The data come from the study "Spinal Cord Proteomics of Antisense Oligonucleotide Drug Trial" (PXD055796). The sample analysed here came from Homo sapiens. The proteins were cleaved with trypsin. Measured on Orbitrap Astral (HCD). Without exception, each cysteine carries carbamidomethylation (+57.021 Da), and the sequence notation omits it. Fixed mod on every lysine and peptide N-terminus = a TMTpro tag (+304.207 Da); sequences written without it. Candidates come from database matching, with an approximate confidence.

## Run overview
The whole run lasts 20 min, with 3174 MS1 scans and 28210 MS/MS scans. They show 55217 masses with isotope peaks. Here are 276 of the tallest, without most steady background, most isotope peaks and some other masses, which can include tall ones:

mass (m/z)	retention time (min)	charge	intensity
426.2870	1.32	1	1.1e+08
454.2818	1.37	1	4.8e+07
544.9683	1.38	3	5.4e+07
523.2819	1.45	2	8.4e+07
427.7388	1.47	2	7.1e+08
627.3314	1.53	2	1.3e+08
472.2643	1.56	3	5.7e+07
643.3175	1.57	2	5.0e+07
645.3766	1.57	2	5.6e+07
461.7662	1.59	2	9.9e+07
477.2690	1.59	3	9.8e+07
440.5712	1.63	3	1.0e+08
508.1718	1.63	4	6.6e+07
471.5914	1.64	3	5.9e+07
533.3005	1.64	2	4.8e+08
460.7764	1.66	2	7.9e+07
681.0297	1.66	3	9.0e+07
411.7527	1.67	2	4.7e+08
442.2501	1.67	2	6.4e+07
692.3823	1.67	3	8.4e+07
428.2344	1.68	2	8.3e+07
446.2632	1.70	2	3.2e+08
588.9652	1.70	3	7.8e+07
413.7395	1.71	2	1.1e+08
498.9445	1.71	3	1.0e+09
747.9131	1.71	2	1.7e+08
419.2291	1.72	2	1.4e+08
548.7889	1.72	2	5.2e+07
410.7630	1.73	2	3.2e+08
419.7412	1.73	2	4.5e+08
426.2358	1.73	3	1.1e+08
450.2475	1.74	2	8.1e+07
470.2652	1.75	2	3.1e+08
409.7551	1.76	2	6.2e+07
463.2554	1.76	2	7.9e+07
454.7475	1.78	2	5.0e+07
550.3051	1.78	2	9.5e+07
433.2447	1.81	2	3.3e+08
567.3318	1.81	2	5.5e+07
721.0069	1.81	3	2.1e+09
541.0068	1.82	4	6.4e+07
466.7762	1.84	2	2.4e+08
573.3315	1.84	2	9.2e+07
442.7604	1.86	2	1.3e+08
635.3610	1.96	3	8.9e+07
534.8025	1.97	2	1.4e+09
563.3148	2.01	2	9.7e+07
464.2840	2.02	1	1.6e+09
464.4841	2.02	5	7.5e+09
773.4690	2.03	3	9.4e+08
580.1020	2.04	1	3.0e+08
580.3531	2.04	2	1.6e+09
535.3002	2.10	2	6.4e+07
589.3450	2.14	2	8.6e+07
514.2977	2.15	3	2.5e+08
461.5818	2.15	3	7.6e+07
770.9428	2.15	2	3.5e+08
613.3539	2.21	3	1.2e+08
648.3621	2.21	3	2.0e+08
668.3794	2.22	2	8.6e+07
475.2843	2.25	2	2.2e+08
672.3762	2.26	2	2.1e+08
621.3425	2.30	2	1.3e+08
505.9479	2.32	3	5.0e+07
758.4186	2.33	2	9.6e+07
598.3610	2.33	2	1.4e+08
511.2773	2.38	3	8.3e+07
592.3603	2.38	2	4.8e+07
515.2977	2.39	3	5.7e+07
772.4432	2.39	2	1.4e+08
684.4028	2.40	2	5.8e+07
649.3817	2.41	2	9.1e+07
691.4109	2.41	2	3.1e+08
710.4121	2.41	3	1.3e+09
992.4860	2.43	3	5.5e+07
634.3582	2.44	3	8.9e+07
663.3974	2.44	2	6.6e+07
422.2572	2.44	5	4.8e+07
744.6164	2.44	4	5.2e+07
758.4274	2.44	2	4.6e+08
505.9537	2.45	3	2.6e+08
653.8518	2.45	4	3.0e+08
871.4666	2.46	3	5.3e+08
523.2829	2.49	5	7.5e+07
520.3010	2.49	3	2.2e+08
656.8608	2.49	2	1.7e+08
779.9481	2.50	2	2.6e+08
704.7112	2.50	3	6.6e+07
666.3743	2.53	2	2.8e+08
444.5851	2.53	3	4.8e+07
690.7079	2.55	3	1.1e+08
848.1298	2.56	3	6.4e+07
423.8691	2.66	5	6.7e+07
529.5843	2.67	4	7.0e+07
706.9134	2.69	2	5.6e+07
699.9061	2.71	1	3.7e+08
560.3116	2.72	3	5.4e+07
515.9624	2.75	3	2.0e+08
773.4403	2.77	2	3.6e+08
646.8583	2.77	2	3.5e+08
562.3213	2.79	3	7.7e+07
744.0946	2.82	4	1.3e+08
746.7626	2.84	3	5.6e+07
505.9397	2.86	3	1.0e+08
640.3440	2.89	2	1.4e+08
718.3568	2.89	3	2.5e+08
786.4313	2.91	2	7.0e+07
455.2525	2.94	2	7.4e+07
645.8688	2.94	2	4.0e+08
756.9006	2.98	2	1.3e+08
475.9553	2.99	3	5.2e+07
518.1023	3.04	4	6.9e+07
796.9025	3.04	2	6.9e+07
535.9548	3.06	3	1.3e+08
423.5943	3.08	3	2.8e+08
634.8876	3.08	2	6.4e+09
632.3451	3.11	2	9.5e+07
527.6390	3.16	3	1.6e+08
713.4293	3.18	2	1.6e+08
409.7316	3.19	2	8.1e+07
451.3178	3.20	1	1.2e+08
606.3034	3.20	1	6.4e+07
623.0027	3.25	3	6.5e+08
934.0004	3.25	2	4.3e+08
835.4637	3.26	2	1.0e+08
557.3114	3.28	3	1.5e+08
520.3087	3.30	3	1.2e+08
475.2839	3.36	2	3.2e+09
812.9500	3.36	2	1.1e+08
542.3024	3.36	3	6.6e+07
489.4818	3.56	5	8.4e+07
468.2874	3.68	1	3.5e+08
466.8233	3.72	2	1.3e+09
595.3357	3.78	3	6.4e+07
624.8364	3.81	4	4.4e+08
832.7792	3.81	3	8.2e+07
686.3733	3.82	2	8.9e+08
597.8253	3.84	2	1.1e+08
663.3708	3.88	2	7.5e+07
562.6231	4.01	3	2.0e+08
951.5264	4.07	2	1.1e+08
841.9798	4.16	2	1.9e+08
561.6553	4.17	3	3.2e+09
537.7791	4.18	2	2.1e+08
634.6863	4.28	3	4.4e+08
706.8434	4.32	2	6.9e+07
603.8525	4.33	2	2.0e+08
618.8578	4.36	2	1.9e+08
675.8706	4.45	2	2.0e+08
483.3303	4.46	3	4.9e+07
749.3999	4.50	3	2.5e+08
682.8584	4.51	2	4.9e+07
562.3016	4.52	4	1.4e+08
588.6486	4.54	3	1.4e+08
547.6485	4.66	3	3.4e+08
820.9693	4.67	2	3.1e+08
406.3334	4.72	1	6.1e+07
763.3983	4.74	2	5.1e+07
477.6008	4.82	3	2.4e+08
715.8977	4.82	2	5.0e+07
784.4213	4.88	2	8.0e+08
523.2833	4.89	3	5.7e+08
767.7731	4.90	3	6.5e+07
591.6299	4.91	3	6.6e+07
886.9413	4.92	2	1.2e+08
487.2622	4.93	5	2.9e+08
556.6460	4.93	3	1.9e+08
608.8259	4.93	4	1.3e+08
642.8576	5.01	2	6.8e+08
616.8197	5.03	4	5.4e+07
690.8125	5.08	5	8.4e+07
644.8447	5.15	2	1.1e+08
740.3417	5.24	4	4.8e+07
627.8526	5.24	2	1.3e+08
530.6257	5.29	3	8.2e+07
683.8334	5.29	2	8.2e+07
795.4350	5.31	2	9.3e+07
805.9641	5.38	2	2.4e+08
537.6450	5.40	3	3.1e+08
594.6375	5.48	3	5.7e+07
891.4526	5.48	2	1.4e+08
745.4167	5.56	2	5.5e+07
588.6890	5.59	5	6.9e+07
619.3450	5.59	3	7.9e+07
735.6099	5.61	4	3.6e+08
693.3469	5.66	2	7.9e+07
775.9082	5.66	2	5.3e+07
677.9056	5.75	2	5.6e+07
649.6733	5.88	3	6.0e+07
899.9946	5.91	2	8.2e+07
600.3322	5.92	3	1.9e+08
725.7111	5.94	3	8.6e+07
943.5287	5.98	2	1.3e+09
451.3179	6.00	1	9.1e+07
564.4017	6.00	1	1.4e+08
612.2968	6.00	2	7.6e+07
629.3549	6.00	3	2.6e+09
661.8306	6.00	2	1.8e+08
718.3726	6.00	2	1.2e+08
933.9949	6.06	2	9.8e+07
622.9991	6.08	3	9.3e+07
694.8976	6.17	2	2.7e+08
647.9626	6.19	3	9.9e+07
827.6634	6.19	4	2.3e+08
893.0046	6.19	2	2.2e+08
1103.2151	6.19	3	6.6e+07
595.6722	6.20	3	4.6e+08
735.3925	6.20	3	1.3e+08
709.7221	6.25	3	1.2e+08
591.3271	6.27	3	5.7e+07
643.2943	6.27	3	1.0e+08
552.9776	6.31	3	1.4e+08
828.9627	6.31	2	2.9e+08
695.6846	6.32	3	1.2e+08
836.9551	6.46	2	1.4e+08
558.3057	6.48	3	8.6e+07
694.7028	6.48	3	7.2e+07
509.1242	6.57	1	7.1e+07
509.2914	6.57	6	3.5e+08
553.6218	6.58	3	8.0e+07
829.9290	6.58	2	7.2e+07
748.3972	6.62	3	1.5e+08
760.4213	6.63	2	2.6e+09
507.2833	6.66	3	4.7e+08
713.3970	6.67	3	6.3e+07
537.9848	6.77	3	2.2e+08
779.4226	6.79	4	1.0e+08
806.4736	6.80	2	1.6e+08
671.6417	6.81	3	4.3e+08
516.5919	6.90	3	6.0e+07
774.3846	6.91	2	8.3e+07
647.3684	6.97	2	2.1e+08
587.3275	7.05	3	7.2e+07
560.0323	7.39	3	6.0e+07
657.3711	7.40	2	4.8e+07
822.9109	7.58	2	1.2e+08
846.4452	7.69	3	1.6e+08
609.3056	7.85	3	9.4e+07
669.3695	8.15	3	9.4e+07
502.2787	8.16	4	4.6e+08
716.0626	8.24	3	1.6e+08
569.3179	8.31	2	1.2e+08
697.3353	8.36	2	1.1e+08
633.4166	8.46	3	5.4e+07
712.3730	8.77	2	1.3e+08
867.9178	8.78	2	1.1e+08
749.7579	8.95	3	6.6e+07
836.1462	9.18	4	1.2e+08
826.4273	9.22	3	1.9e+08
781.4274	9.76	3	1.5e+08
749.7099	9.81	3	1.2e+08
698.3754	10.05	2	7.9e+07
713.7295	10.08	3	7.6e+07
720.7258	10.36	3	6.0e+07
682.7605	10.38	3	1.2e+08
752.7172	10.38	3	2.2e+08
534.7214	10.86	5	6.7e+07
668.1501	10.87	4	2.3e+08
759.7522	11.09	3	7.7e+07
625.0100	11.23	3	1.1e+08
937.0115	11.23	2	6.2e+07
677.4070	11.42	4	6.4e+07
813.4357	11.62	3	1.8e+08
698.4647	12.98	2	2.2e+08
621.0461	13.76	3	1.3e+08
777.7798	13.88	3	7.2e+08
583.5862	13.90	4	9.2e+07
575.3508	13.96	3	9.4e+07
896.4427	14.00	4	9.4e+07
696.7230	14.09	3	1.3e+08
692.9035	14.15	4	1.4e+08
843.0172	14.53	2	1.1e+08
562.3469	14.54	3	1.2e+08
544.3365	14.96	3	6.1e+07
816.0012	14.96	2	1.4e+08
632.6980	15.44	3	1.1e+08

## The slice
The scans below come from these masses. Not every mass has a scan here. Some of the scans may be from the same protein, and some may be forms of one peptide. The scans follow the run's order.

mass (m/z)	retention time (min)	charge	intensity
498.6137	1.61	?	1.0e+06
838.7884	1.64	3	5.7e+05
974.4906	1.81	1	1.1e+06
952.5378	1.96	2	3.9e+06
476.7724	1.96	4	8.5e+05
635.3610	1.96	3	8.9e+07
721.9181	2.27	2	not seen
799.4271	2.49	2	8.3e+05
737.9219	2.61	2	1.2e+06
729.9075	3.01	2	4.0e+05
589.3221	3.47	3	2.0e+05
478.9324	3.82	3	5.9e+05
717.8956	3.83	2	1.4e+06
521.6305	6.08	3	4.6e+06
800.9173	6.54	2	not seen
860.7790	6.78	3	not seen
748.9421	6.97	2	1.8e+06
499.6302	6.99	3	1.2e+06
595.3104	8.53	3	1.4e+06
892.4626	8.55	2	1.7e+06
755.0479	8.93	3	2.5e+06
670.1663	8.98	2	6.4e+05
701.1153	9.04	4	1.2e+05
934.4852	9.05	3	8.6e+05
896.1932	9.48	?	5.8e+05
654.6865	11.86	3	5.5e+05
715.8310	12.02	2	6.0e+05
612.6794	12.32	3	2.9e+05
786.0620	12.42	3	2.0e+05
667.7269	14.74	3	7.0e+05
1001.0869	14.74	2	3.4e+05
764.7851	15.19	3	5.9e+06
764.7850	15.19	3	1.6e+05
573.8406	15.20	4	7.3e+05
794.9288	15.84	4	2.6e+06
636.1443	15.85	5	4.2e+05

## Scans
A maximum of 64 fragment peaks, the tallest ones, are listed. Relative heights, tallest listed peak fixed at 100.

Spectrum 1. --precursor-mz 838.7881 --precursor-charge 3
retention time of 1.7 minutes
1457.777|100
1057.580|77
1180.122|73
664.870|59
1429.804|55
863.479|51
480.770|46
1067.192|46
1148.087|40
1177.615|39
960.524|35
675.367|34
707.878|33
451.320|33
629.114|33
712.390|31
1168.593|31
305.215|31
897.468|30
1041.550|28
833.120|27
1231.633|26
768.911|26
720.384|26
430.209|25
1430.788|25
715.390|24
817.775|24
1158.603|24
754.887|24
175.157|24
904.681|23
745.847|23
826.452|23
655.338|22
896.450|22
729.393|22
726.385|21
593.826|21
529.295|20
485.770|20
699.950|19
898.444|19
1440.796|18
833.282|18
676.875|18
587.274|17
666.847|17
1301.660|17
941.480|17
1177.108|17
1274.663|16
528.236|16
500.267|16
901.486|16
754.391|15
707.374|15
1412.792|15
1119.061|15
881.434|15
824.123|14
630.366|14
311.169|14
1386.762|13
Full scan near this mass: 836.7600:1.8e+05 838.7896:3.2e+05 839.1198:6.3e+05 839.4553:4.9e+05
Identified fragments: [(1457.777, "b11"), (1057.580, "y7"), (863.479, "y5"), (480.770, "y6(2+)"), (960.524, "y6"), (451.320, "y1"), (305.215, "whole tag"), (1041.550, "y17(2+)"), (833.120, "precursor-NH3(3+)"), (768.911, "b12-H2O(2+)"), (720.384, "b11-H2O(2+)"), (826.452, "b13(2+)"), (729.393, "b11(2+)"), (529.295, "y7(2+)"), (901.486, "b6-NH3"), (311.169, "PVN internal")]
Sequence: QGANSRPVNQTPPPEGEK
Match confidence: fairly confident, 90%
Other possibilities: none found
Protein: Tumor necrosis factor receptor superfamily member 16 (NGFR, P08138)

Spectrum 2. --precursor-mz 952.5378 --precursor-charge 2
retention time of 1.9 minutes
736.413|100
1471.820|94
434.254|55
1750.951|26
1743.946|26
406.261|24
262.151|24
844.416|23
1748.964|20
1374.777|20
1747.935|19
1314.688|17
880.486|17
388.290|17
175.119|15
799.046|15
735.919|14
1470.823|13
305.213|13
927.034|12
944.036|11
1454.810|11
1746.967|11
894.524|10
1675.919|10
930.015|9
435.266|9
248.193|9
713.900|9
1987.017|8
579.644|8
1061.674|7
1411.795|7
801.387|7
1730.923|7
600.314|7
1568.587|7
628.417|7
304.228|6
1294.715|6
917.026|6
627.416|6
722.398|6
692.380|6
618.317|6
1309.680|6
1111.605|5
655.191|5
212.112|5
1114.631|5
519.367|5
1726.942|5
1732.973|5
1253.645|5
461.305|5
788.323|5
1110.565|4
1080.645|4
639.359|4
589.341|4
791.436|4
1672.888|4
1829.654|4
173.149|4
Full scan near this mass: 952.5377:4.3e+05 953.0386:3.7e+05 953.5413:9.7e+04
Identified fragments: [(434.254, "b1"), (406.261, "a1"), (262.151, "y2"), (844.416, "y7"), (175.119, "y1"), (735.919, "y10(2+)"), (1470.823, "y10"), (305.213, "whole tag"), (944.036, "precursor-NH3(2+)"), (600.314, "y5-H2O"), (627.416, "PPK internal"), (618.317, "y5")]
Sequence: EPPKPEQVESR
Match confidence: confident, 98%
Other possibilities: none found
Protein: Perilipin-3 (PLIN3, O60664)

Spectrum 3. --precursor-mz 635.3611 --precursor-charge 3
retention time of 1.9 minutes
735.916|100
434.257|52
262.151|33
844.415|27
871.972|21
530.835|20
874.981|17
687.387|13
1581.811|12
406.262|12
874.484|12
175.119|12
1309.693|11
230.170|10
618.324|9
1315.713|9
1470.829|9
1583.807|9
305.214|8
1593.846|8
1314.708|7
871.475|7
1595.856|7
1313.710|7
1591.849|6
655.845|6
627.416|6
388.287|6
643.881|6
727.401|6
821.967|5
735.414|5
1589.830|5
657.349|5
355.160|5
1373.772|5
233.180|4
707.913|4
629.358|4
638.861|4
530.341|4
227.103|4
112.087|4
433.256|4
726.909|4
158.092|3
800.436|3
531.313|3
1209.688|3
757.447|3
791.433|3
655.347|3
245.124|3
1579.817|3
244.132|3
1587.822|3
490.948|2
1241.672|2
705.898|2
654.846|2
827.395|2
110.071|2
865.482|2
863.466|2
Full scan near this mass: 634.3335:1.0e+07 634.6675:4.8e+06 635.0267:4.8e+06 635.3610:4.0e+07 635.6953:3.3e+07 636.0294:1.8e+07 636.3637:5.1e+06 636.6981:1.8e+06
Same neutral mass as scan 2, in a different charge state and at about the same time. Shared peaks include that scan's b1, y1, y2, y5, y7, y10 and y10(2+).
Identified fragments: [(735.916, "y10(2+)"), (434.257, "b1"), (262.151, "y2"), (844.415, "y7"), (530.835, "b4(2+)"), (687.387, "y9(2+)"), (406.262, "a1"), (175.119, "y1"), (618.324, "y5"), (1470.829, "y10"), (305.214, "whole tag"), (627.416, "PPK internal"), (643.881, "b6(2+)"), (727.401, "y10-NH3(2+)"), (821.967, "b9(2+)"), (355.160, "PEQ internal"), (1373.772, "y9"), (707.913, "b7(2+)"), (629.358, "precursor-H2O(3+)"), (638.861, "y8(2+)"), (227.103, "PE internal"), (112.087, "Imm-R-NH3"), (726.909, "y10-H2O(2+)"), (158.092, "y1-NH3"), (531.313, "b2"), (757.447, "b8(2+)"), (245.124, "y2-NH3"), (490.948, "y10(3+)"), (827.395, "y7-NH3"), (865.482, "b10(2+)")]
Sequence: EPPKPEQVESR
Match confidence: confident, 99%
Other possibilities: none found
Protein: Perilipin-3 (PLIN3, O60664)

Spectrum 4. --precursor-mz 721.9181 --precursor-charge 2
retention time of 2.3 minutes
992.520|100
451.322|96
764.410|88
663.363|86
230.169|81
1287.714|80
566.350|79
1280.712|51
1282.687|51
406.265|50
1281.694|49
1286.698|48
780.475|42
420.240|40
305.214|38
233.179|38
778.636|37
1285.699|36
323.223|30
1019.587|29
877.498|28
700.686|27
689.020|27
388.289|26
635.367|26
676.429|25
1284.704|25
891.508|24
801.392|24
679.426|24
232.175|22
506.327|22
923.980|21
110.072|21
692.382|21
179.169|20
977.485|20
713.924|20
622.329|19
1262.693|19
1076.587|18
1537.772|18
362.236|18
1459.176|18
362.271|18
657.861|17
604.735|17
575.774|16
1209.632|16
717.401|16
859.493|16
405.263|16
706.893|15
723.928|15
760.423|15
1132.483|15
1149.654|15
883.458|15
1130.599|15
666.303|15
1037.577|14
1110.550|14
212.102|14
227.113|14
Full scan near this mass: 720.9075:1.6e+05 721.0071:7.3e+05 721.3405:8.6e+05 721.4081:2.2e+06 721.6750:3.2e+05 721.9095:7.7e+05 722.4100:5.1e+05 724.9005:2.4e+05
Identified fragments: [(992.520, "b6"), (451.322, "y1"), (764.410, "b4"), (663.363, "b3"), (566.350, "y2"), (406.265, "b1"), (780.475, "y4"), (305.214, "whole tag"), (1019.587, "y6-H2O"), (877.498, "b5"), (635.367, "a3"), (891.508, "y5-H2O"), (679.426, "y3"), (506.327, "a2"), (859.493, "b5-H2O"), (1037.577, "y6")]
Sequence: TQETIDK
Match confidence: fairly confident, 95%
Other possibilities: none found
Protein: Adipogenesis regulatory factor (ADIRF, Q15847)

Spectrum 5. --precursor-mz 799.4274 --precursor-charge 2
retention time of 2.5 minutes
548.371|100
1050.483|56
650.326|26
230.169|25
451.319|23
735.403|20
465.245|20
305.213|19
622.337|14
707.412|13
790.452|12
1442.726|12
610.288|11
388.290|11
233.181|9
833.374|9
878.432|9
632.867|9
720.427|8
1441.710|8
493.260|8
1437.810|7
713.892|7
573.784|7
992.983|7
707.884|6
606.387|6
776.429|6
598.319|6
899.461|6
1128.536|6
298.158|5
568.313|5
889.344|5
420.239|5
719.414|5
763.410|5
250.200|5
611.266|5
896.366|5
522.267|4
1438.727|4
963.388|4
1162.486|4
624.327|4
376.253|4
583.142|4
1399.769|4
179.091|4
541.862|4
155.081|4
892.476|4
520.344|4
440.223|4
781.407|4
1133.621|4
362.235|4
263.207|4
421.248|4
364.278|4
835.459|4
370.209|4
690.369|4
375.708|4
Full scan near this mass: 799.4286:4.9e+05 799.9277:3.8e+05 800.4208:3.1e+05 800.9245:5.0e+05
Identified fragments: [(548.371, "y2"), (1050.483, "b7"), (650.326, "b3"), (451.319, "y1"), (465.245, "b1"), (305.213, "whole tag"), (622.337, "a3"), (878.432, "b5"), (720.427, "y4"), (763.410, "b4"), (522.267, "b2"), (1133.621, "y8"), (835.459, "y5")]
Sequence: CGQLDGDPK
Match confidence: confident, 99%
Other possibilities: none found
Protein: Phosphatidylinositol-3,5-bisphosphate 3-phosphatase MTMR6 (MTMR6, Q9Y217)

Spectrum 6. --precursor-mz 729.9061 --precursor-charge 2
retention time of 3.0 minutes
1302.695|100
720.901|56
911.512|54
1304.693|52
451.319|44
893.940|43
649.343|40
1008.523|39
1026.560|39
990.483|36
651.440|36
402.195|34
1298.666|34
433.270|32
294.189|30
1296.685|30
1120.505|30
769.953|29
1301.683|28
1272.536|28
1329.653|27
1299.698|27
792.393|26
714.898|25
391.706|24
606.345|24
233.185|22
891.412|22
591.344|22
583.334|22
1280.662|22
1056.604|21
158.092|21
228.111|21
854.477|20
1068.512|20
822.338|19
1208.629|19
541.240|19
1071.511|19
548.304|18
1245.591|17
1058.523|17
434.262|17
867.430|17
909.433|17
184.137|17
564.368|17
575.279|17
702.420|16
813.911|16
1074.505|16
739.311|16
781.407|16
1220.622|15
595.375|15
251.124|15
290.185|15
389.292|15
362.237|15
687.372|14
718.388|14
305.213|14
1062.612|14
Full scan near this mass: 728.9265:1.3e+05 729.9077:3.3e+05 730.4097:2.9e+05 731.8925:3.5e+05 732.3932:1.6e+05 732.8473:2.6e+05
Identified fragments: [(720.901, "precursor-H2O(2+)"), (911.512, "y5"), (451.319, "y1"), (649.343, "a3"), (1008.523, "y6-H2O"), (1026.560, "y6"), (990.483, "b6-H2O"), (651.440, "y3"), (433.270, "b1"), (891.412, "b5-H2O"), (548.304, "b2"), (909.433, "b5"), (305.213, "whole tag")]
Sequence: QDEMTVK
Match confidence: fairly confident, 95%
Other possibilities: none found
Protein: L-fucose kinase (FCSK, Q8N0W3)

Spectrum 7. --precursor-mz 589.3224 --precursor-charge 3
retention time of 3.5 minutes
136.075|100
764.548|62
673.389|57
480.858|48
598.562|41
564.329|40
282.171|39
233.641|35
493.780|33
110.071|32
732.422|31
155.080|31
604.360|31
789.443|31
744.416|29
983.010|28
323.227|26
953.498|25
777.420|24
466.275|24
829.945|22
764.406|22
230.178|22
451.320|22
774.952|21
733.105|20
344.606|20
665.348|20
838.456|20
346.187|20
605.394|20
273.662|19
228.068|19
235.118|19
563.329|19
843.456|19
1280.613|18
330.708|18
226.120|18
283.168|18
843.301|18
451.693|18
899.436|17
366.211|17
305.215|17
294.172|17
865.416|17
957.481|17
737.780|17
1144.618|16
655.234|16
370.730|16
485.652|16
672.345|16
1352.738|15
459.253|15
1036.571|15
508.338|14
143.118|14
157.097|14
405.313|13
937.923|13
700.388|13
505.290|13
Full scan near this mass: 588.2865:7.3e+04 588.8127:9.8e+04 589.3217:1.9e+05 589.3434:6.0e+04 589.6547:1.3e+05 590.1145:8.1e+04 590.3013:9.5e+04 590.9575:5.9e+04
Identified fragments: [(136.075, "Imm-Y"), (673.389, "b4"), (282.171, "y5(2+)"), (233.641, "y4(2+)"), (744.416, "b5"), (466.275, "y4"), (563.329, "y5"), (226.120, "AGP internal"), (366.211, "y7(2+)"), (305.215, "whole tag"), (505.290, "b2")]
Sequence: EAPAAYAGPAPPPPR
Match confidence: fairly confident, 90%
Other possibilities: none found
Protein: Protein phosphatase 1 regulatory subunit 3E (PPP1R3E, Q9H7J1)

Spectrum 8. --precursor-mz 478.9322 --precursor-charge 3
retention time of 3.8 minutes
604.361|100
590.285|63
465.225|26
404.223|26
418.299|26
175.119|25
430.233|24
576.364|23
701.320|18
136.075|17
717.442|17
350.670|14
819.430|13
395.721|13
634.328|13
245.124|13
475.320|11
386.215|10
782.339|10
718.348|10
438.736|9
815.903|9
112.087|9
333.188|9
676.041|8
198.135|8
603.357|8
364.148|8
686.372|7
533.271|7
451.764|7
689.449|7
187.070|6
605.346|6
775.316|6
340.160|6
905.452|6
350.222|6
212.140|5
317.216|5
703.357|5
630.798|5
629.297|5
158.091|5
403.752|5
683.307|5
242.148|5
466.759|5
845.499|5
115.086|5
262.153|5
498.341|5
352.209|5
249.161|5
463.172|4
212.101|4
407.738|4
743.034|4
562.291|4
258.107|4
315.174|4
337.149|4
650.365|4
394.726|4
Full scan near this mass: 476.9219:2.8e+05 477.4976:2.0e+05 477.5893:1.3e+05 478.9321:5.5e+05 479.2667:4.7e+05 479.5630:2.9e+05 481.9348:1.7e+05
Identified fragments: [(604.361, "b3"), (590.285, "y6"), (404.223, "y4"), (418.299, "b1"), (175.119, "y1"), (576.364, "a3"), (701.320, "y7-NH3"), (717.442, "b4"), (350.670, "y7-H2O(2+)"), (245.124, "y2-NH3"), (475.320, "b2"), (386.215, "y4-H2O"), (718.348, "y7"), (112.087, "Imm-R-NH3"), (333.188, "y3"), (533.271, "y5"), (689.449, "a4"), (187.070, "GE internal"), (158.091, "y1-NH3"), (242.148, "LQ internal"), (845.499, "b5"), (262.153, "y2"), (258.107, "GEA internal"), (315.174, "y3-H2O")]
Sequence: LGELQGEAASR
Match confidence: confident, 99%
Other possibilities: none found
Protein: Golgin subfamily A member 3 (GOLGA3, Q08378)

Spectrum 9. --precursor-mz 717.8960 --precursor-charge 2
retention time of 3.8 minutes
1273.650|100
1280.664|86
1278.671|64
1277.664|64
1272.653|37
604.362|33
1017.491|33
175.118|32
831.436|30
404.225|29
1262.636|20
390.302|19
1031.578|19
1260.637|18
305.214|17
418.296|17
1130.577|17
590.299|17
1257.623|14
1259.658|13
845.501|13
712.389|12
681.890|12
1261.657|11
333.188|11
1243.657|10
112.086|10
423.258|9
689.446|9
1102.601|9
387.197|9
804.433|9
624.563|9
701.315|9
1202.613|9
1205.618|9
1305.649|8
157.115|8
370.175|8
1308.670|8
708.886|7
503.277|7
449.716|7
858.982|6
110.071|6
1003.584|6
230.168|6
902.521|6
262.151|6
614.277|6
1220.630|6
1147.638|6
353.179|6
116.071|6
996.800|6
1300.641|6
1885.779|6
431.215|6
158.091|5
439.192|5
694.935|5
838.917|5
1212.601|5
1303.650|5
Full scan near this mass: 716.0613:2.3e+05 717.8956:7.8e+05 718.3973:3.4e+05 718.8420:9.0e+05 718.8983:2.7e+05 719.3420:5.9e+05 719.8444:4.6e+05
The same neutral mass as scan 8, at another charge and at about the same time. The peaks in common include that scan's b1, b3, b5, y1, y2, y3, y4 and y6.
Identified fragments: [(604.362, "b3"), (1017.491, "y10"), (175.118, "y1"), (831.436, "y8"), (404.225, "y4"), (390.302, "a1"), (1031.578, "b7"), (305.214, "whole tag"), (418.296, "b1"), (590.299, "y6"), (845.501, "b5"), (333.188, "y3"), (1243.657, "b10-NH3"), (112.086, "Imm-R-NH3"), (1102.601, "b8"), (387.197, "y4-NH3"), (701.315, "y7-NH3"), (708.886, "precursor-H2O(2+)"), (902.521, "b6"), (262.151, "y2"), (158.091, "y1-NH3")]
Sequence: LGELQGEAASR
Match confidence: confident, 99%
Other possibilities: none found
Protein: Golgin subfamily A member 3 (GOLGA3, Q08378)

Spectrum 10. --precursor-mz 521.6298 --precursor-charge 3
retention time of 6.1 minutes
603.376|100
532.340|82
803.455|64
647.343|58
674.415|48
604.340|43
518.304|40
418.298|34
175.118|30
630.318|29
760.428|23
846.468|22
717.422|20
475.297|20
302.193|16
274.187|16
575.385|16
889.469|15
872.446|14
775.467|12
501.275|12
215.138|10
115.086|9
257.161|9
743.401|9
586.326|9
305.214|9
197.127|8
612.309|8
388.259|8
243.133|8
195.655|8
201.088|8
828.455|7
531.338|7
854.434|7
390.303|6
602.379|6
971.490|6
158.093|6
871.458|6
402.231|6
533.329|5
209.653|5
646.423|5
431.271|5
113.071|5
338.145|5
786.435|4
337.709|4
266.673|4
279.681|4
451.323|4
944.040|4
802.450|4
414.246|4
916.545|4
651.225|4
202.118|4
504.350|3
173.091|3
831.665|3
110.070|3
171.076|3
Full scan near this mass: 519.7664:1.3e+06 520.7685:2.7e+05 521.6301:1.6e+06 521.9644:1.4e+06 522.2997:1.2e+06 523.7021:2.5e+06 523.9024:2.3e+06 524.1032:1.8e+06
Identified fragments: [(603.376, "b3"), (532.340, "b2"), (803.455, "b5"), (647.343, "y5"), (674.415, "b4"), (518.304, "y4"), (418.298, "b1"), (175.118, "y1"), (630.318, "y5-NH3"), (760.428, "y6"), (274.187, "y2"), (575.385, "a3"), (889.469, "y7"), (872.446, "y7-NH3"), (501.275, "y4-NH3"), (215.138, "EI-CO internal"), (257.161, "y2-NH3"), (743.401, "y6-NH3"), (305.214, "whole tag"), (243.133, "EI internal"), (201.088, "AE internal"), (390.303, "a1"), (158.093, "y1-NH3"), (871.458, "y7-H2O"), (646.423, "a4"), (431.271, "y3"), (786.435, "b5-NH3"), (414.246, "y3-NH3"), (916.545, "b6"), (504.350, "a2"), (173.091, "AE-CO internal")]
Sequence: INAAEIESR(cit)VR
Match confidence: fairly confident, 90%
Other possibilities: none found
Protein: Tyrosine-protein phosphatase non-receptor type 11 (PTPN11, Q06124)

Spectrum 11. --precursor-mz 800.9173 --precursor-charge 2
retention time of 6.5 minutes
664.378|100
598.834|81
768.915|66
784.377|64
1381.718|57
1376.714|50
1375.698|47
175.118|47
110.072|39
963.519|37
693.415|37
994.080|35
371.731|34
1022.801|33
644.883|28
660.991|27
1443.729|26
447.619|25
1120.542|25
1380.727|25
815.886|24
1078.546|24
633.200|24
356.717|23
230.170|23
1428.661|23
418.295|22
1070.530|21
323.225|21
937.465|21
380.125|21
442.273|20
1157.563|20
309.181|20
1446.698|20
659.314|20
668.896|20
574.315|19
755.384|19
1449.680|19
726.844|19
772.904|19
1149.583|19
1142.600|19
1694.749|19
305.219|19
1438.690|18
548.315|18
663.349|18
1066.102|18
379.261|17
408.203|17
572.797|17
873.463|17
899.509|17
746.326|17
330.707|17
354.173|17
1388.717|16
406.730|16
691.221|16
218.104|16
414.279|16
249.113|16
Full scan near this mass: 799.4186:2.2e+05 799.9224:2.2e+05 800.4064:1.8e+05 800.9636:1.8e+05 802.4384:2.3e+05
Identified fragments: [(664.378, "y5"), (768.915, "precursor-CH4SO(2+)"), (175.118, "y1"), (963.519, "y8"), (1078.546, "y9"), (937.465, "b6"), (574.315, "b3-CH4SO"), (1149.583, "y10"), (873.463, "b6-CH4SO")]
Sequence: M(ox)ADALDNYVIR
Match confidence: leaning, 70%
Other possibilities: none found
Protein: Propionyl-CoA carboxylase alpha chain, mitochondrial (PCCA, P05165), if the peptide is right

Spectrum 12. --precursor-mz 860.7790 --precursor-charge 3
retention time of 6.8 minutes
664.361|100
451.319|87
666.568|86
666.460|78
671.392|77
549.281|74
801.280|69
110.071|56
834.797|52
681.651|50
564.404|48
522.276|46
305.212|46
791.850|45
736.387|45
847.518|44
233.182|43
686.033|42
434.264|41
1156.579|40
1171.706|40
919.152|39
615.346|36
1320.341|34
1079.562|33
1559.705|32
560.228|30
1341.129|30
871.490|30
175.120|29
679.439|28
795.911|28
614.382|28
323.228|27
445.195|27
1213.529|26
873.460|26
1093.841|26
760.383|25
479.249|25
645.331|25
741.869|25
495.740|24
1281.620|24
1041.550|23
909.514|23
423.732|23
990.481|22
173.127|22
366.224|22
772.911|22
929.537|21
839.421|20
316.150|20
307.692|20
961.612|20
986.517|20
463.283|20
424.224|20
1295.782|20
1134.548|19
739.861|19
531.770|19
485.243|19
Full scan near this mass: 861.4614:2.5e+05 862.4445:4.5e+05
Identified fragments: [(664.361, "b4"), (451.319, "y1"), (305.212, "whole tag"), (1079.562, "b9"), (871.490, "y4"), (614.382, "y2"), (1281.620, "b11"), (307.692, "y2(2+)"), (986.517, "y5"), (463.283, "b2"), (485.243, "y5-NH3(2+)")]
Sequence: TGSNISGASSDISLDEQYK
Match confidence: fairly confident, 90%
Other possibilities: none found
Protein: Oxysterol-binding protein 1 (OSBP, P22059)

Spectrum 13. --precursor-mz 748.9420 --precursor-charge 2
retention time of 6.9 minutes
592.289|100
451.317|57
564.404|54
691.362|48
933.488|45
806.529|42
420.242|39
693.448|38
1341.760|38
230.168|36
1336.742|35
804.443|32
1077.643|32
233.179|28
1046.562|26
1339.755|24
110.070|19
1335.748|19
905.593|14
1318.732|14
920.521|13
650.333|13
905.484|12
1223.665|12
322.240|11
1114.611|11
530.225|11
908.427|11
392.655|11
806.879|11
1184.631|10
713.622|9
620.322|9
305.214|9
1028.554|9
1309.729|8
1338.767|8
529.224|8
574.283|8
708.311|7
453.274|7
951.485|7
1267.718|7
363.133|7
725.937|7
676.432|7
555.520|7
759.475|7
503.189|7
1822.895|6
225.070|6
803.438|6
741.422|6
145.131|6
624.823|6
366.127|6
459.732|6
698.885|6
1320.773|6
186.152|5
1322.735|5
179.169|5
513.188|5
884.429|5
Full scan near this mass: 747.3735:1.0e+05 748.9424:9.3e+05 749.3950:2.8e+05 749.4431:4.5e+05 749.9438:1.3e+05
Identified fragments: [(592.289, "b3"), (451.317, "y1"), (564.404, "y2"), (691.362, "b4"), (933.488, "b6"), (806.529, "y4"), (420.242, "b1"), (693.448, "y3"), (804.443, "b5"), (1077.643, "y7"), (1046.562, "b7"), (905.593, "y5"), (905.484, "a6"), (305.214, "whole tag"), (1028.554, "b7-H2O"), (574.283, "b3-H2O"), (676.432, "y3-NH3")]
Sequence: N(deam)GDVIELK
Match confidence: confident, 99%
Other possibilities: none found
Protein: Tyrosine-protein phosphatase non-receptor type 11 (PTPN11, Q06124)

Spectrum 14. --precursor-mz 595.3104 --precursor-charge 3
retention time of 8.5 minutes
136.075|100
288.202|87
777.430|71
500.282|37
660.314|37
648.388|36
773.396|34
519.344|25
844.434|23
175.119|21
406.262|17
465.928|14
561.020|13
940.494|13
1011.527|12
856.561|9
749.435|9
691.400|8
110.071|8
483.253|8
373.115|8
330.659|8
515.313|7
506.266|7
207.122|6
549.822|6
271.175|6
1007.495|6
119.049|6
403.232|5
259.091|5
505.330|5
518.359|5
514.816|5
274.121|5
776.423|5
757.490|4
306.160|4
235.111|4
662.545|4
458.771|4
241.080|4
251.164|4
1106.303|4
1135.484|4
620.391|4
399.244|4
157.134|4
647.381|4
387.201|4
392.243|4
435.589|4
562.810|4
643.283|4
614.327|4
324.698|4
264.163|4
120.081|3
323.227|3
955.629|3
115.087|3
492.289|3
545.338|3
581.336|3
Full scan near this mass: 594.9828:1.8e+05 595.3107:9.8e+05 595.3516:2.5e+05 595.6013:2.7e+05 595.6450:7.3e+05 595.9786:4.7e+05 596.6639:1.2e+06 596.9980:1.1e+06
Identified fragments: [(136.075, "Imm-Y"), (288.202, "y2"), (777.430, "b4"), (500.282, "y4"), (660.314, "y5"), (648.388, "b3"), (773.396, "y6"), (519.344, "b2"), (844.434, "y7"), (175.119, "y1"), (406.262, "b1"), (940.494, "b5"), (1011.527, "b6"), (749.435, "a4"), (483.253, "y4-NH3"), (373.115, "CPD internal"), (330.659, "y5(2+)"), (271.175, "y2-NH3"), (1007.495, "y8"), (403.232, "y3"), (259.091, "EE internal"), (274.121, "IC internal"), (241.080, "EE-H2O internal"), (620.391, "a3"), (387.201, "y6(2+)"), (643.283, "y5-NH3")]
Sequence: TIEEYAICPDLR
Match confidence: confident, 99%
Other possibilities: none found
Protein: Phosphoglucomutase-like protein 5 (PGM5, Q15124)

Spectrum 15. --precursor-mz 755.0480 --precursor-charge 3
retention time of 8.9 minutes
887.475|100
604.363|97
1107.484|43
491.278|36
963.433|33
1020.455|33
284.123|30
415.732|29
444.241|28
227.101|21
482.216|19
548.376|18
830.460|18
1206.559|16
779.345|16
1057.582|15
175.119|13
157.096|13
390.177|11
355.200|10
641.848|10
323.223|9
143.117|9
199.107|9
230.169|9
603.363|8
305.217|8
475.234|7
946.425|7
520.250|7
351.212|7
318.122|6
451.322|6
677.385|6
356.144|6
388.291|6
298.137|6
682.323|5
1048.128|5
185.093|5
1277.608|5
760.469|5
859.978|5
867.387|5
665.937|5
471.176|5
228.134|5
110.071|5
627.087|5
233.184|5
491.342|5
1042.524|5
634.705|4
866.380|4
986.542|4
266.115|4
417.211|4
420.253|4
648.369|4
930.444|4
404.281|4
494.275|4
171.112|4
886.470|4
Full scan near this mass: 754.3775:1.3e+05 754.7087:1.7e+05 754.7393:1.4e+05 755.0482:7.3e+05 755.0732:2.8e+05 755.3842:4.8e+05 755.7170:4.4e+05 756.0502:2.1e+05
Identified fragments: [(887.475, "b6"), (604.363, "b3"), (1107.484, "y10"), (491.278, "b2"), (963.433, "y8"), (1020.455, "y9"), (284.123, "PEG internal"), (227.101, "PE internal"), (482.216, "y3"), (830.460, "b5"), (1206.559, "y11"), (779.345, "y6"), (1057.582, "b8"), (175.119, "y1"), (157.096, "GV internal"), (390.177, "y6(2+)"), (143.117, "VA-CO internal"), (199.107, "PE-CO internal"), (318.122, "y2-NH3"), (298.137, "PAE internal"), (185.093, "PS internal"), (1277.608, "y12"), (228.134, "GVA internal"), (866.380, "y7"), (986.542, "b7"), (266.115, "PEG-H2O internal"), (171.112, "VA internal")]
Sequence: ADLPEGVAVSGPSPAEFCR
Match confidence: confident, 99%
Other possibilities: none found
Protein: Mitochondrial Rho GTPase 2 (RHOT2, Q8IXI1)

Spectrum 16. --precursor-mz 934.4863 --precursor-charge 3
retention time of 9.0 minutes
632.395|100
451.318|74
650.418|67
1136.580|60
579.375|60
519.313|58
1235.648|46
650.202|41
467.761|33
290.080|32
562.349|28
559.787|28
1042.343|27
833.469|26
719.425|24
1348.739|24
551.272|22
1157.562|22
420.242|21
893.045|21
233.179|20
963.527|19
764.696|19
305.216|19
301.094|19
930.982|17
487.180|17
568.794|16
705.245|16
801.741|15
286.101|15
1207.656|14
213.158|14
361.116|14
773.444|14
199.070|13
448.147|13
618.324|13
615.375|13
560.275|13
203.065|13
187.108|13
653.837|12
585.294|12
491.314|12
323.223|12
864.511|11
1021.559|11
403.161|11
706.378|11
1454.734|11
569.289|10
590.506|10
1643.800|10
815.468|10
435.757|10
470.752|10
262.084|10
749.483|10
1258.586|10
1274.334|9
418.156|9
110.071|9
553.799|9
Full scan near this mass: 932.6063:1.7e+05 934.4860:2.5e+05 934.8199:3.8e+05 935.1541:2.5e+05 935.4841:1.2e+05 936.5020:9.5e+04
Identified fragments: [(632.395, "b3"), (451.318, "y1"), (650.418, "y3"), (1136.580, "b8"), (579.375, "y2"), (519.313, "b2"), (1235.648, "b9"), (290.080, "CE internal"), (562.349, "y2-NH3"), (833.469, "b5"), (719.425, "b4"), (1348.739, "b10"), (420.242, "b1"), (305.216, "whole tag"), (1207.656, "a9"), (361.116, "CEA internal"), (448.147, "GTCE internal"), (203.065, "SD internal"), (491.314, "a2"), (864.511, "y5"), (1021.559, "b7"), (815.468, "b5-H2O"), (262.084, "TC internal"), (749.483, "y4"), (418.156, "NTSD internal")]
Sequence: DVISNTSDVIGTCEAADVAQK
Match confidence: confident, 99%
Other possibilities: none found
Protein: STE20-like serine/threonine-protein kinase (SLK, Q9H2G2)

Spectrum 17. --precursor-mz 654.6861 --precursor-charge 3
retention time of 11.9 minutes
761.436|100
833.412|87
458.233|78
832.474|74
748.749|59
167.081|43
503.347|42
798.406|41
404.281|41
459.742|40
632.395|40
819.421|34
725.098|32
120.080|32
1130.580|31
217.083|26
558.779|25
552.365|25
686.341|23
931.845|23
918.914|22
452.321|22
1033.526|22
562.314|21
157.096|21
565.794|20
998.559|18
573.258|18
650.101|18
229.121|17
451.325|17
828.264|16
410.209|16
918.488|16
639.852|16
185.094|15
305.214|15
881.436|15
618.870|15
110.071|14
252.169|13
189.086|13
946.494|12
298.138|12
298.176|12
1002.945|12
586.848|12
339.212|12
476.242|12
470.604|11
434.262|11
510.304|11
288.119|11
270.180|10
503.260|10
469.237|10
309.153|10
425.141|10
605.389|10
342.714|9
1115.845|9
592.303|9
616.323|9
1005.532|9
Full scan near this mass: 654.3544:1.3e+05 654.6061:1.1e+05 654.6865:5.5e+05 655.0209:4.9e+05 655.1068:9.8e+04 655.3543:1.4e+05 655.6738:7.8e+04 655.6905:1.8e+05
Identified fragments: [(761.436, "b4"), (833.412, "y7"), (458.233, "y4"), (832.474, "b5"), (503.347, "b2"), (404.281, "b1"), (632.395, "b3"), (120.080, "Imm-F"), (1130.580, "y10"), (686.341, "y6"), (1033.526, "y9"), (565.794, "y10(2+)"), (998.559, "b7-H2O"), (573.258, "y5"), (305.214, "whole tag"), (946.494, "y8"), (298.138, "EAP internal"), (298.176, "PSI internal"), (592.303, "y11-H2O(2+)")]
Sequence: VVEEAPSIFLDAET(-h2o)R
Match confidence: tentative, 60%
Other possibilities: VVEEAPSIFLDAE(-h2o)TR - doubtful, 25%
Same sequence; the site is what is uncertain.
Protein: Propionyl-CoA carboxylase alpha chain, mitochondrial (PCCA, P05165)

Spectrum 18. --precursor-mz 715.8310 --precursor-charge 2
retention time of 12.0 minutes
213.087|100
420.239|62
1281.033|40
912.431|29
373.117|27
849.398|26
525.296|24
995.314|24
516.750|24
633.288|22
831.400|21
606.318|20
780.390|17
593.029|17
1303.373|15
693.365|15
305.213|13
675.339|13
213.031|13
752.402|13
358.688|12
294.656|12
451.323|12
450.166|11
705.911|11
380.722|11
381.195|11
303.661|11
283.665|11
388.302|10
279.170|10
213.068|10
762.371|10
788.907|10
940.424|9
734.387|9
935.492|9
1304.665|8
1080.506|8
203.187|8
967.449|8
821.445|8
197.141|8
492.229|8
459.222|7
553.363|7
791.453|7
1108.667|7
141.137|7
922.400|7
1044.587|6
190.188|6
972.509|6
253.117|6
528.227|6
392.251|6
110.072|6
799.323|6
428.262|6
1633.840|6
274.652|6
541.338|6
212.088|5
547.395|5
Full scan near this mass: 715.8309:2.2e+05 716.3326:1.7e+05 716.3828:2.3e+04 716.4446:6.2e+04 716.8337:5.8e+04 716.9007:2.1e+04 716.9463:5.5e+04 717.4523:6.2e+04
Identified fragments: [(420.239, "b1"), (606.318, "b2"), (780.390, "b4"), (693.365, "b3"), (305.213, "whole tag"), (675.339, "b3-H2O"), (279.170, "y2"), (762.371, "b4-H2O"), (940.424, "b5"), (922.400, "b5-H2O"), (392.251, "a1")]
Sequence: DWSSCPDIF
Match confidence: confident, 99%
Other possibilities: none found
Protein: Oxysterol-binding protein 1 (OSBP, P22059)

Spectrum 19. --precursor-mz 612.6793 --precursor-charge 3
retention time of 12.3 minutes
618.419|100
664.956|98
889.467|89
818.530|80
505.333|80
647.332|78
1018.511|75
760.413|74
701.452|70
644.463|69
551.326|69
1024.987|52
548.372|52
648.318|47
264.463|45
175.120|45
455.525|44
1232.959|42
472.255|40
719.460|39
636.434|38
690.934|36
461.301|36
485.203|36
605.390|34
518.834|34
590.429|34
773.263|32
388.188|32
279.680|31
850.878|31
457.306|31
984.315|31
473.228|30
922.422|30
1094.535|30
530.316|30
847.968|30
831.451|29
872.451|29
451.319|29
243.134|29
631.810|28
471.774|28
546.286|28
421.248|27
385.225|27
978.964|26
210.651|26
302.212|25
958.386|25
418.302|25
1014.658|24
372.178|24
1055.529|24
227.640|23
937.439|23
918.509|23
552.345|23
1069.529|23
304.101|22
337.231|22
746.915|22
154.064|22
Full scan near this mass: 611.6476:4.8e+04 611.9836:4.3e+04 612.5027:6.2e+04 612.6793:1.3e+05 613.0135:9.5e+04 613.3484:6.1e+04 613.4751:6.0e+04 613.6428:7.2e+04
Identified fragments: [(618.419, "b3"), (889.467, "y7"), (818.530, "b5"), (505.333, "b2"), (647.332, "y5"), (1018.511, "y8"), (760.413, "y6"), (701.452, "b4-H2O"), (175.120, "y1"), (719.460, "b4"), (590.429, "a3"), (473.228, "EELT internal"), (872.451, "y7-NH3"), (546.286, "y4"), (372.178, "EEL internal")]
Sequence: SIITVEELTEIER
Match confidence: confident, 99%
Other possibilities: none found
Protein: F-actin-uncapping protein LRRC16A (CARMIL1, Q5VZK9)

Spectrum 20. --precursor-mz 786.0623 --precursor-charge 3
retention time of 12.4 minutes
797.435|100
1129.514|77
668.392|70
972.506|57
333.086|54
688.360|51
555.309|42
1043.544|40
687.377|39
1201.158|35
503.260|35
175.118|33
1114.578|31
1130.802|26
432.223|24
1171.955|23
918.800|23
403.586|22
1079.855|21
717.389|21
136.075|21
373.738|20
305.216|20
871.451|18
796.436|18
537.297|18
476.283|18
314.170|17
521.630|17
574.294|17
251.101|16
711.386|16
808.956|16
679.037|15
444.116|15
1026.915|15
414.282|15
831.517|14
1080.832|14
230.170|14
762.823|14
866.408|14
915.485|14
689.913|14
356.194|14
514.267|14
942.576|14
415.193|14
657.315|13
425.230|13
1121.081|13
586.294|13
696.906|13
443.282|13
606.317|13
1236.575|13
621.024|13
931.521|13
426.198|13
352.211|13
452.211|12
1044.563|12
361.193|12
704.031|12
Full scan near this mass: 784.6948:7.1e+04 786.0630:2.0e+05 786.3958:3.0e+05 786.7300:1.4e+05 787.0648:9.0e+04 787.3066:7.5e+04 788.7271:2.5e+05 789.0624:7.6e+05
Identified fragments: [(797.435, "b4"), (1129.514, "b7"), (668.392, "b3"), (972.506, "y9"), (333.086, "CGD internal"), (555.309, "b2"), (1043.544, "y10"), (687.377, "y6"), (503.260, "y4"), (175.118, "y1"), (1114.578, "y11"), (432.223, "y3"), (136.075, "Imm-Y"), (305.216, "whole tag"), (537.297, "b2-H2O"), (314.170, "EAL internal"), (915.485, "y8"), (415.193, "y3-NH3")]
Sequence: SYLECGDLAAGVEALAQER
Match confidence: confident, 99%
Other possibilities: none found
Protein: L-fucose kinase (FCSK, Q8N0W3)

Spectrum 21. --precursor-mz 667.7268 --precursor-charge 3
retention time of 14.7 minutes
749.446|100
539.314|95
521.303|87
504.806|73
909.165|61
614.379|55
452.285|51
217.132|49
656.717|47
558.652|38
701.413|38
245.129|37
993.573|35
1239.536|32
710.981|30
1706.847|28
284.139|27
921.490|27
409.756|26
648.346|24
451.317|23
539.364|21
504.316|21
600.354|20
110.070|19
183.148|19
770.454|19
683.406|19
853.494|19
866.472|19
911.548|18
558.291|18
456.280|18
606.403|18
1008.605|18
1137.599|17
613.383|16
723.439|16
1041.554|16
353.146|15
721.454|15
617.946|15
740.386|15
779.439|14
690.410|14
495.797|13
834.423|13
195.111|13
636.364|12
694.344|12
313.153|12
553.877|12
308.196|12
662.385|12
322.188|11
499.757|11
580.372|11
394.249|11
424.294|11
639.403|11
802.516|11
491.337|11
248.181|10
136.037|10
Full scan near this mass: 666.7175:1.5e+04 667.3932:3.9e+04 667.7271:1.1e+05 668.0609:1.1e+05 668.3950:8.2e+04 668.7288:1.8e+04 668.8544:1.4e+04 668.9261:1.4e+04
Identified fragments: [(749.446, "b4"), (539.314, "b2"), (521.303, "b2-H2O"), (504.806, "y6(2+)"), (614.379, "y2"), (452.285, "b1"), (217.132, "PF-CO internal"), (701.413, "y3"), (245.129, "PF internal"), (993.573, "b6"), (451.317, "y1"), (683.406, "y9(2+)"), (911.548, "y5"), (558.291, "PPLSY internal"), (456.280, "y5(2+)"), (1008.605, "y6"), (721.454, "a4"), (495.797, "y6-H2O(2+)"), (195.111, "PP internal"), (636.364, "b3"), (308.196, "PIP internal"), (424.294, "a1")]
Sequence: FSPIPFPPLSYK
Match confidence: confident, 99%
Other possibilities: none found
Protein: Pre-mRNA-processing-splicing factor 8 (PRPF8, Q6P2Q9)

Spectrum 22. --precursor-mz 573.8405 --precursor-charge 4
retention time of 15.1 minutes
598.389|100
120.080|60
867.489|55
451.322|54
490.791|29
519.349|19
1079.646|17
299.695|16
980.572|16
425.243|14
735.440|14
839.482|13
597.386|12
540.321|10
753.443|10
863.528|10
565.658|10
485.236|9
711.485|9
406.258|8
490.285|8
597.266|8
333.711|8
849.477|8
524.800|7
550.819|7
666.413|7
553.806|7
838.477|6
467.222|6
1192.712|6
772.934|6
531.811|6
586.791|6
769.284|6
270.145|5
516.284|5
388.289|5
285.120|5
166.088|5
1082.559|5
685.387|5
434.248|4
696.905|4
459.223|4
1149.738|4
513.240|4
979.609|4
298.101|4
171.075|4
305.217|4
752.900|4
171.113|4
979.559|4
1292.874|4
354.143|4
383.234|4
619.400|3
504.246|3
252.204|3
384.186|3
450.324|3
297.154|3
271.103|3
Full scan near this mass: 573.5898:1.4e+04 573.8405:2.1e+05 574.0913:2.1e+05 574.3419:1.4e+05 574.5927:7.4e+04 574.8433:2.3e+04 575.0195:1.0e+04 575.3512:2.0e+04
Identified fragments: [(598.389, "y2"), (120.080, "Imm-F"), (867.489, "b5"), (451.322, "y1"), (519.349, "b2"), (1079.646, "b7"), (299.695, "y2(2+)"), (980.572, "b6"), (735.440, "b4-H2O"), (753.443, "b4"), (711.485, "y3"), (406.258, "b1"), (849.477, "b5-H2O"), (550.819, "y8(2+)"), (666.413, "b3"), (1192.712, "b8"), (305.217, "whole tag")]
Sequence: TLFSNIVLSGGSTLFK
Match confidence: confident, 99%
Other possibilities: none found
Protein: Alpha-centractin (ACTR1A, P61163)

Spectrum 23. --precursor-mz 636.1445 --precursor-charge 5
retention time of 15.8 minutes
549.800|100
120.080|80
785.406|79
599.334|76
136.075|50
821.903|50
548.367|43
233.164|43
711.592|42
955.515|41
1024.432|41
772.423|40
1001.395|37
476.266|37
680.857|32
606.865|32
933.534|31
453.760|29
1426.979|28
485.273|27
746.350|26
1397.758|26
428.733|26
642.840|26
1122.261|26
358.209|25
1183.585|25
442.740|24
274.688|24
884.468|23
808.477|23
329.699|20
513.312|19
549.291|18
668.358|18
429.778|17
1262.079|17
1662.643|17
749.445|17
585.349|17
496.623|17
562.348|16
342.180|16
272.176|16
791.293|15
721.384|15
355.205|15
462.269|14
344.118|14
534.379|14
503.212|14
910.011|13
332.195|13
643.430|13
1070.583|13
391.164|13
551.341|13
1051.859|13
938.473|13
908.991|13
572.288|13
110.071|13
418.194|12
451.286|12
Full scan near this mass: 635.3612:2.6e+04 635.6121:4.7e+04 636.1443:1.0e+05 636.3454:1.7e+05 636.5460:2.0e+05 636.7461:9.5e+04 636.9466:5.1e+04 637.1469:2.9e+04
Identified fragments: [(549.800, "b7(2+)"), (120.080, "Imm-F"), (785.406, "y7"), (599.334, "b8(2+)"), (136.075, "Imm-Y"), (955.515, "y9"), (476.266, "b6-H2O(2+)"), (680.857, "b9(2+)"), (485.273, "b6(2+)"), (428.733, "b5(2+)"), (442.740, "y8(2+)"), (884.468, "y8"), (513.312, "b2"), (342.180, "PPF internal"), (272.176, "y2"), (332.195, "FLA internal"), (938.473, "y9-NH3"), (908.991, "y16(2+)"), (572.288, "y4"), (110.071, "Imm-H")]
Sequence: AHQNTLEVYPPFLFFLAVGGVYHPR
Match confidence: fairly confident, 90%
Other possibilities: none found
Protein: Glutathione S-transferase 3, mitochondrial (MGST3, O14880)

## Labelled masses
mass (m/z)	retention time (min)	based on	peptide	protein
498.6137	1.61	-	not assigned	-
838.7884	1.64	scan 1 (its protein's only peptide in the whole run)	QGANSRPVNQTPPPEGEK	NGFR (rests on one peptide)
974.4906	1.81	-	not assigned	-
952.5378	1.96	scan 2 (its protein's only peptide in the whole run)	EPPKPEQVESR	PLIN3 (rests on one peptide)
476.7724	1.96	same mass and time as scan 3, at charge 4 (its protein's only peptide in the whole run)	EPPKPEQVESR	PLIN3 (rests on one peptide)
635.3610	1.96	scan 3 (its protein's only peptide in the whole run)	EPPKPEQVESR	PLIN3 (rests on one peptide)
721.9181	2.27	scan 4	TQETIDK	ADIRF
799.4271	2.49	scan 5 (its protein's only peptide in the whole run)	CGQLDGDPK	MTMR6 (rests on one peptide)
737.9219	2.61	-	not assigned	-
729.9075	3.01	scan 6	QDEMTVK	FCSK
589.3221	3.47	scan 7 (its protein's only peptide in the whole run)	EAPAAYAGPAPPPPR	PPP1R3E (rests on one peptide)
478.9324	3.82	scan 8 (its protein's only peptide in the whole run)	LGELQGEAASR	GOLGA3 (rests on one peptide)
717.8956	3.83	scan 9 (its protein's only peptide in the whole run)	LGELQGEAASR	GOLGA3 (rests on one peptide)
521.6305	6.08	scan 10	INAAEIESR(cit)VR	PTPN11
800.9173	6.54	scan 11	M(ox)ADALDNYVIR (uncertain)	PCCA, if the peptide is right
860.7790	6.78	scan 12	TGSNISGASSDISLDEQYK	OSBP
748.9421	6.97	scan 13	N(deam)GDVIELK	PTPN11
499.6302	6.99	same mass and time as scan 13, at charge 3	N(deam)GDVIELK	PTPN11
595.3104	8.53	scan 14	TIEEYAICPDLR	PGM5
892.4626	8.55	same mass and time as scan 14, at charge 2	TIEEYAICPDLR	PGM5
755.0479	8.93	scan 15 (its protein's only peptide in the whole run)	ADLPEGVAVSGPSPAEFCR	RHOT2 (rests on one peptide)
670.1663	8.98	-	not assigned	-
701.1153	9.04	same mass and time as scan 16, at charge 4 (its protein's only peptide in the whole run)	DVISNTSDVIGTCEAADVAQK	SLK (rests on one peptide)
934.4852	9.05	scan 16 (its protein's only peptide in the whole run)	DVISNTSDVIGTCEAADVAQK	SLK (rests on one peptide)
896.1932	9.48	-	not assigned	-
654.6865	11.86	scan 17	VVEEAPSIFLDAET(-h2o)R (site uncertain)	PCCA
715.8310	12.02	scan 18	DWSSCPDIF	OSBP
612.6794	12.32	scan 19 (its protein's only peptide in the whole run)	SIITVEELTEIER	CARMIL1 (rests on one peptide)
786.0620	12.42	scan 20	SYLECGDLAAGVEALAQER	FCSK
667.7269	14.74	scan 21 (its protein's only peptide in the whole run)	FSPIPFPPLSYK	PRPF8 (rests on one peptide)
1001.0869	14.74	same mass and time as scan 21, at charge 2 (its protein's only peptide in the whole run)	FSPIPFPPLSYK	PRPF8 (rests on one peptide)
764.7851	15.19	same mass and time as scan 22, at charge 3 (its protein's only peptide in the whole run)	TLFSNIVLSGGSTLFK	ACTR1A (rests on one peptide)
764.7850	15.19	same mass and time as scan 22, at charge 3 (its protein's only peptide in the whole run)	TLFSNIVLSGGSTLFK	ACTR1A (rests on one peptide)
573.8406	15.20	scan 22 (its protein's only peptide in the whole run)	TLFSNIVLSGGSTLFK	ACTR1A (rests on one peptide)
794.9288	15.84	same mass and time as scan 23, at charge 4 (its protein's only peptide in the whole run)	AHQNTLEVYPPFLFFLAVGGVYHPR	MGST3 (rests on one peptide)
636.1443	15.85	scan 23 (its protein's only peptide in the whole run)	AHQNTLEVYPPFLFFLAVGGVYHPR	MGST3 (rests on one peptide)

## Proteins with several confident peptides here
- Scans 6 and 20: 2 peptides of L-fucose kinase (FCSK, Q8N0W3). These scans cover residues 639-657 and 768-774 of its 1084 residues.
- Scans 10 and 13: 2 peptides of Tyrosine-protein phosphatase non-receptor type 11 (PTPN11, Q06124). These scans cover residues 92-99 and 221-231 of its 593 residues.
- Scans 12 and 18: 2 peptides of Oxysterol-binding protein 1 (OSBP, P22059). These scans cover residues 377-395 and 799-807 of its 807 residues.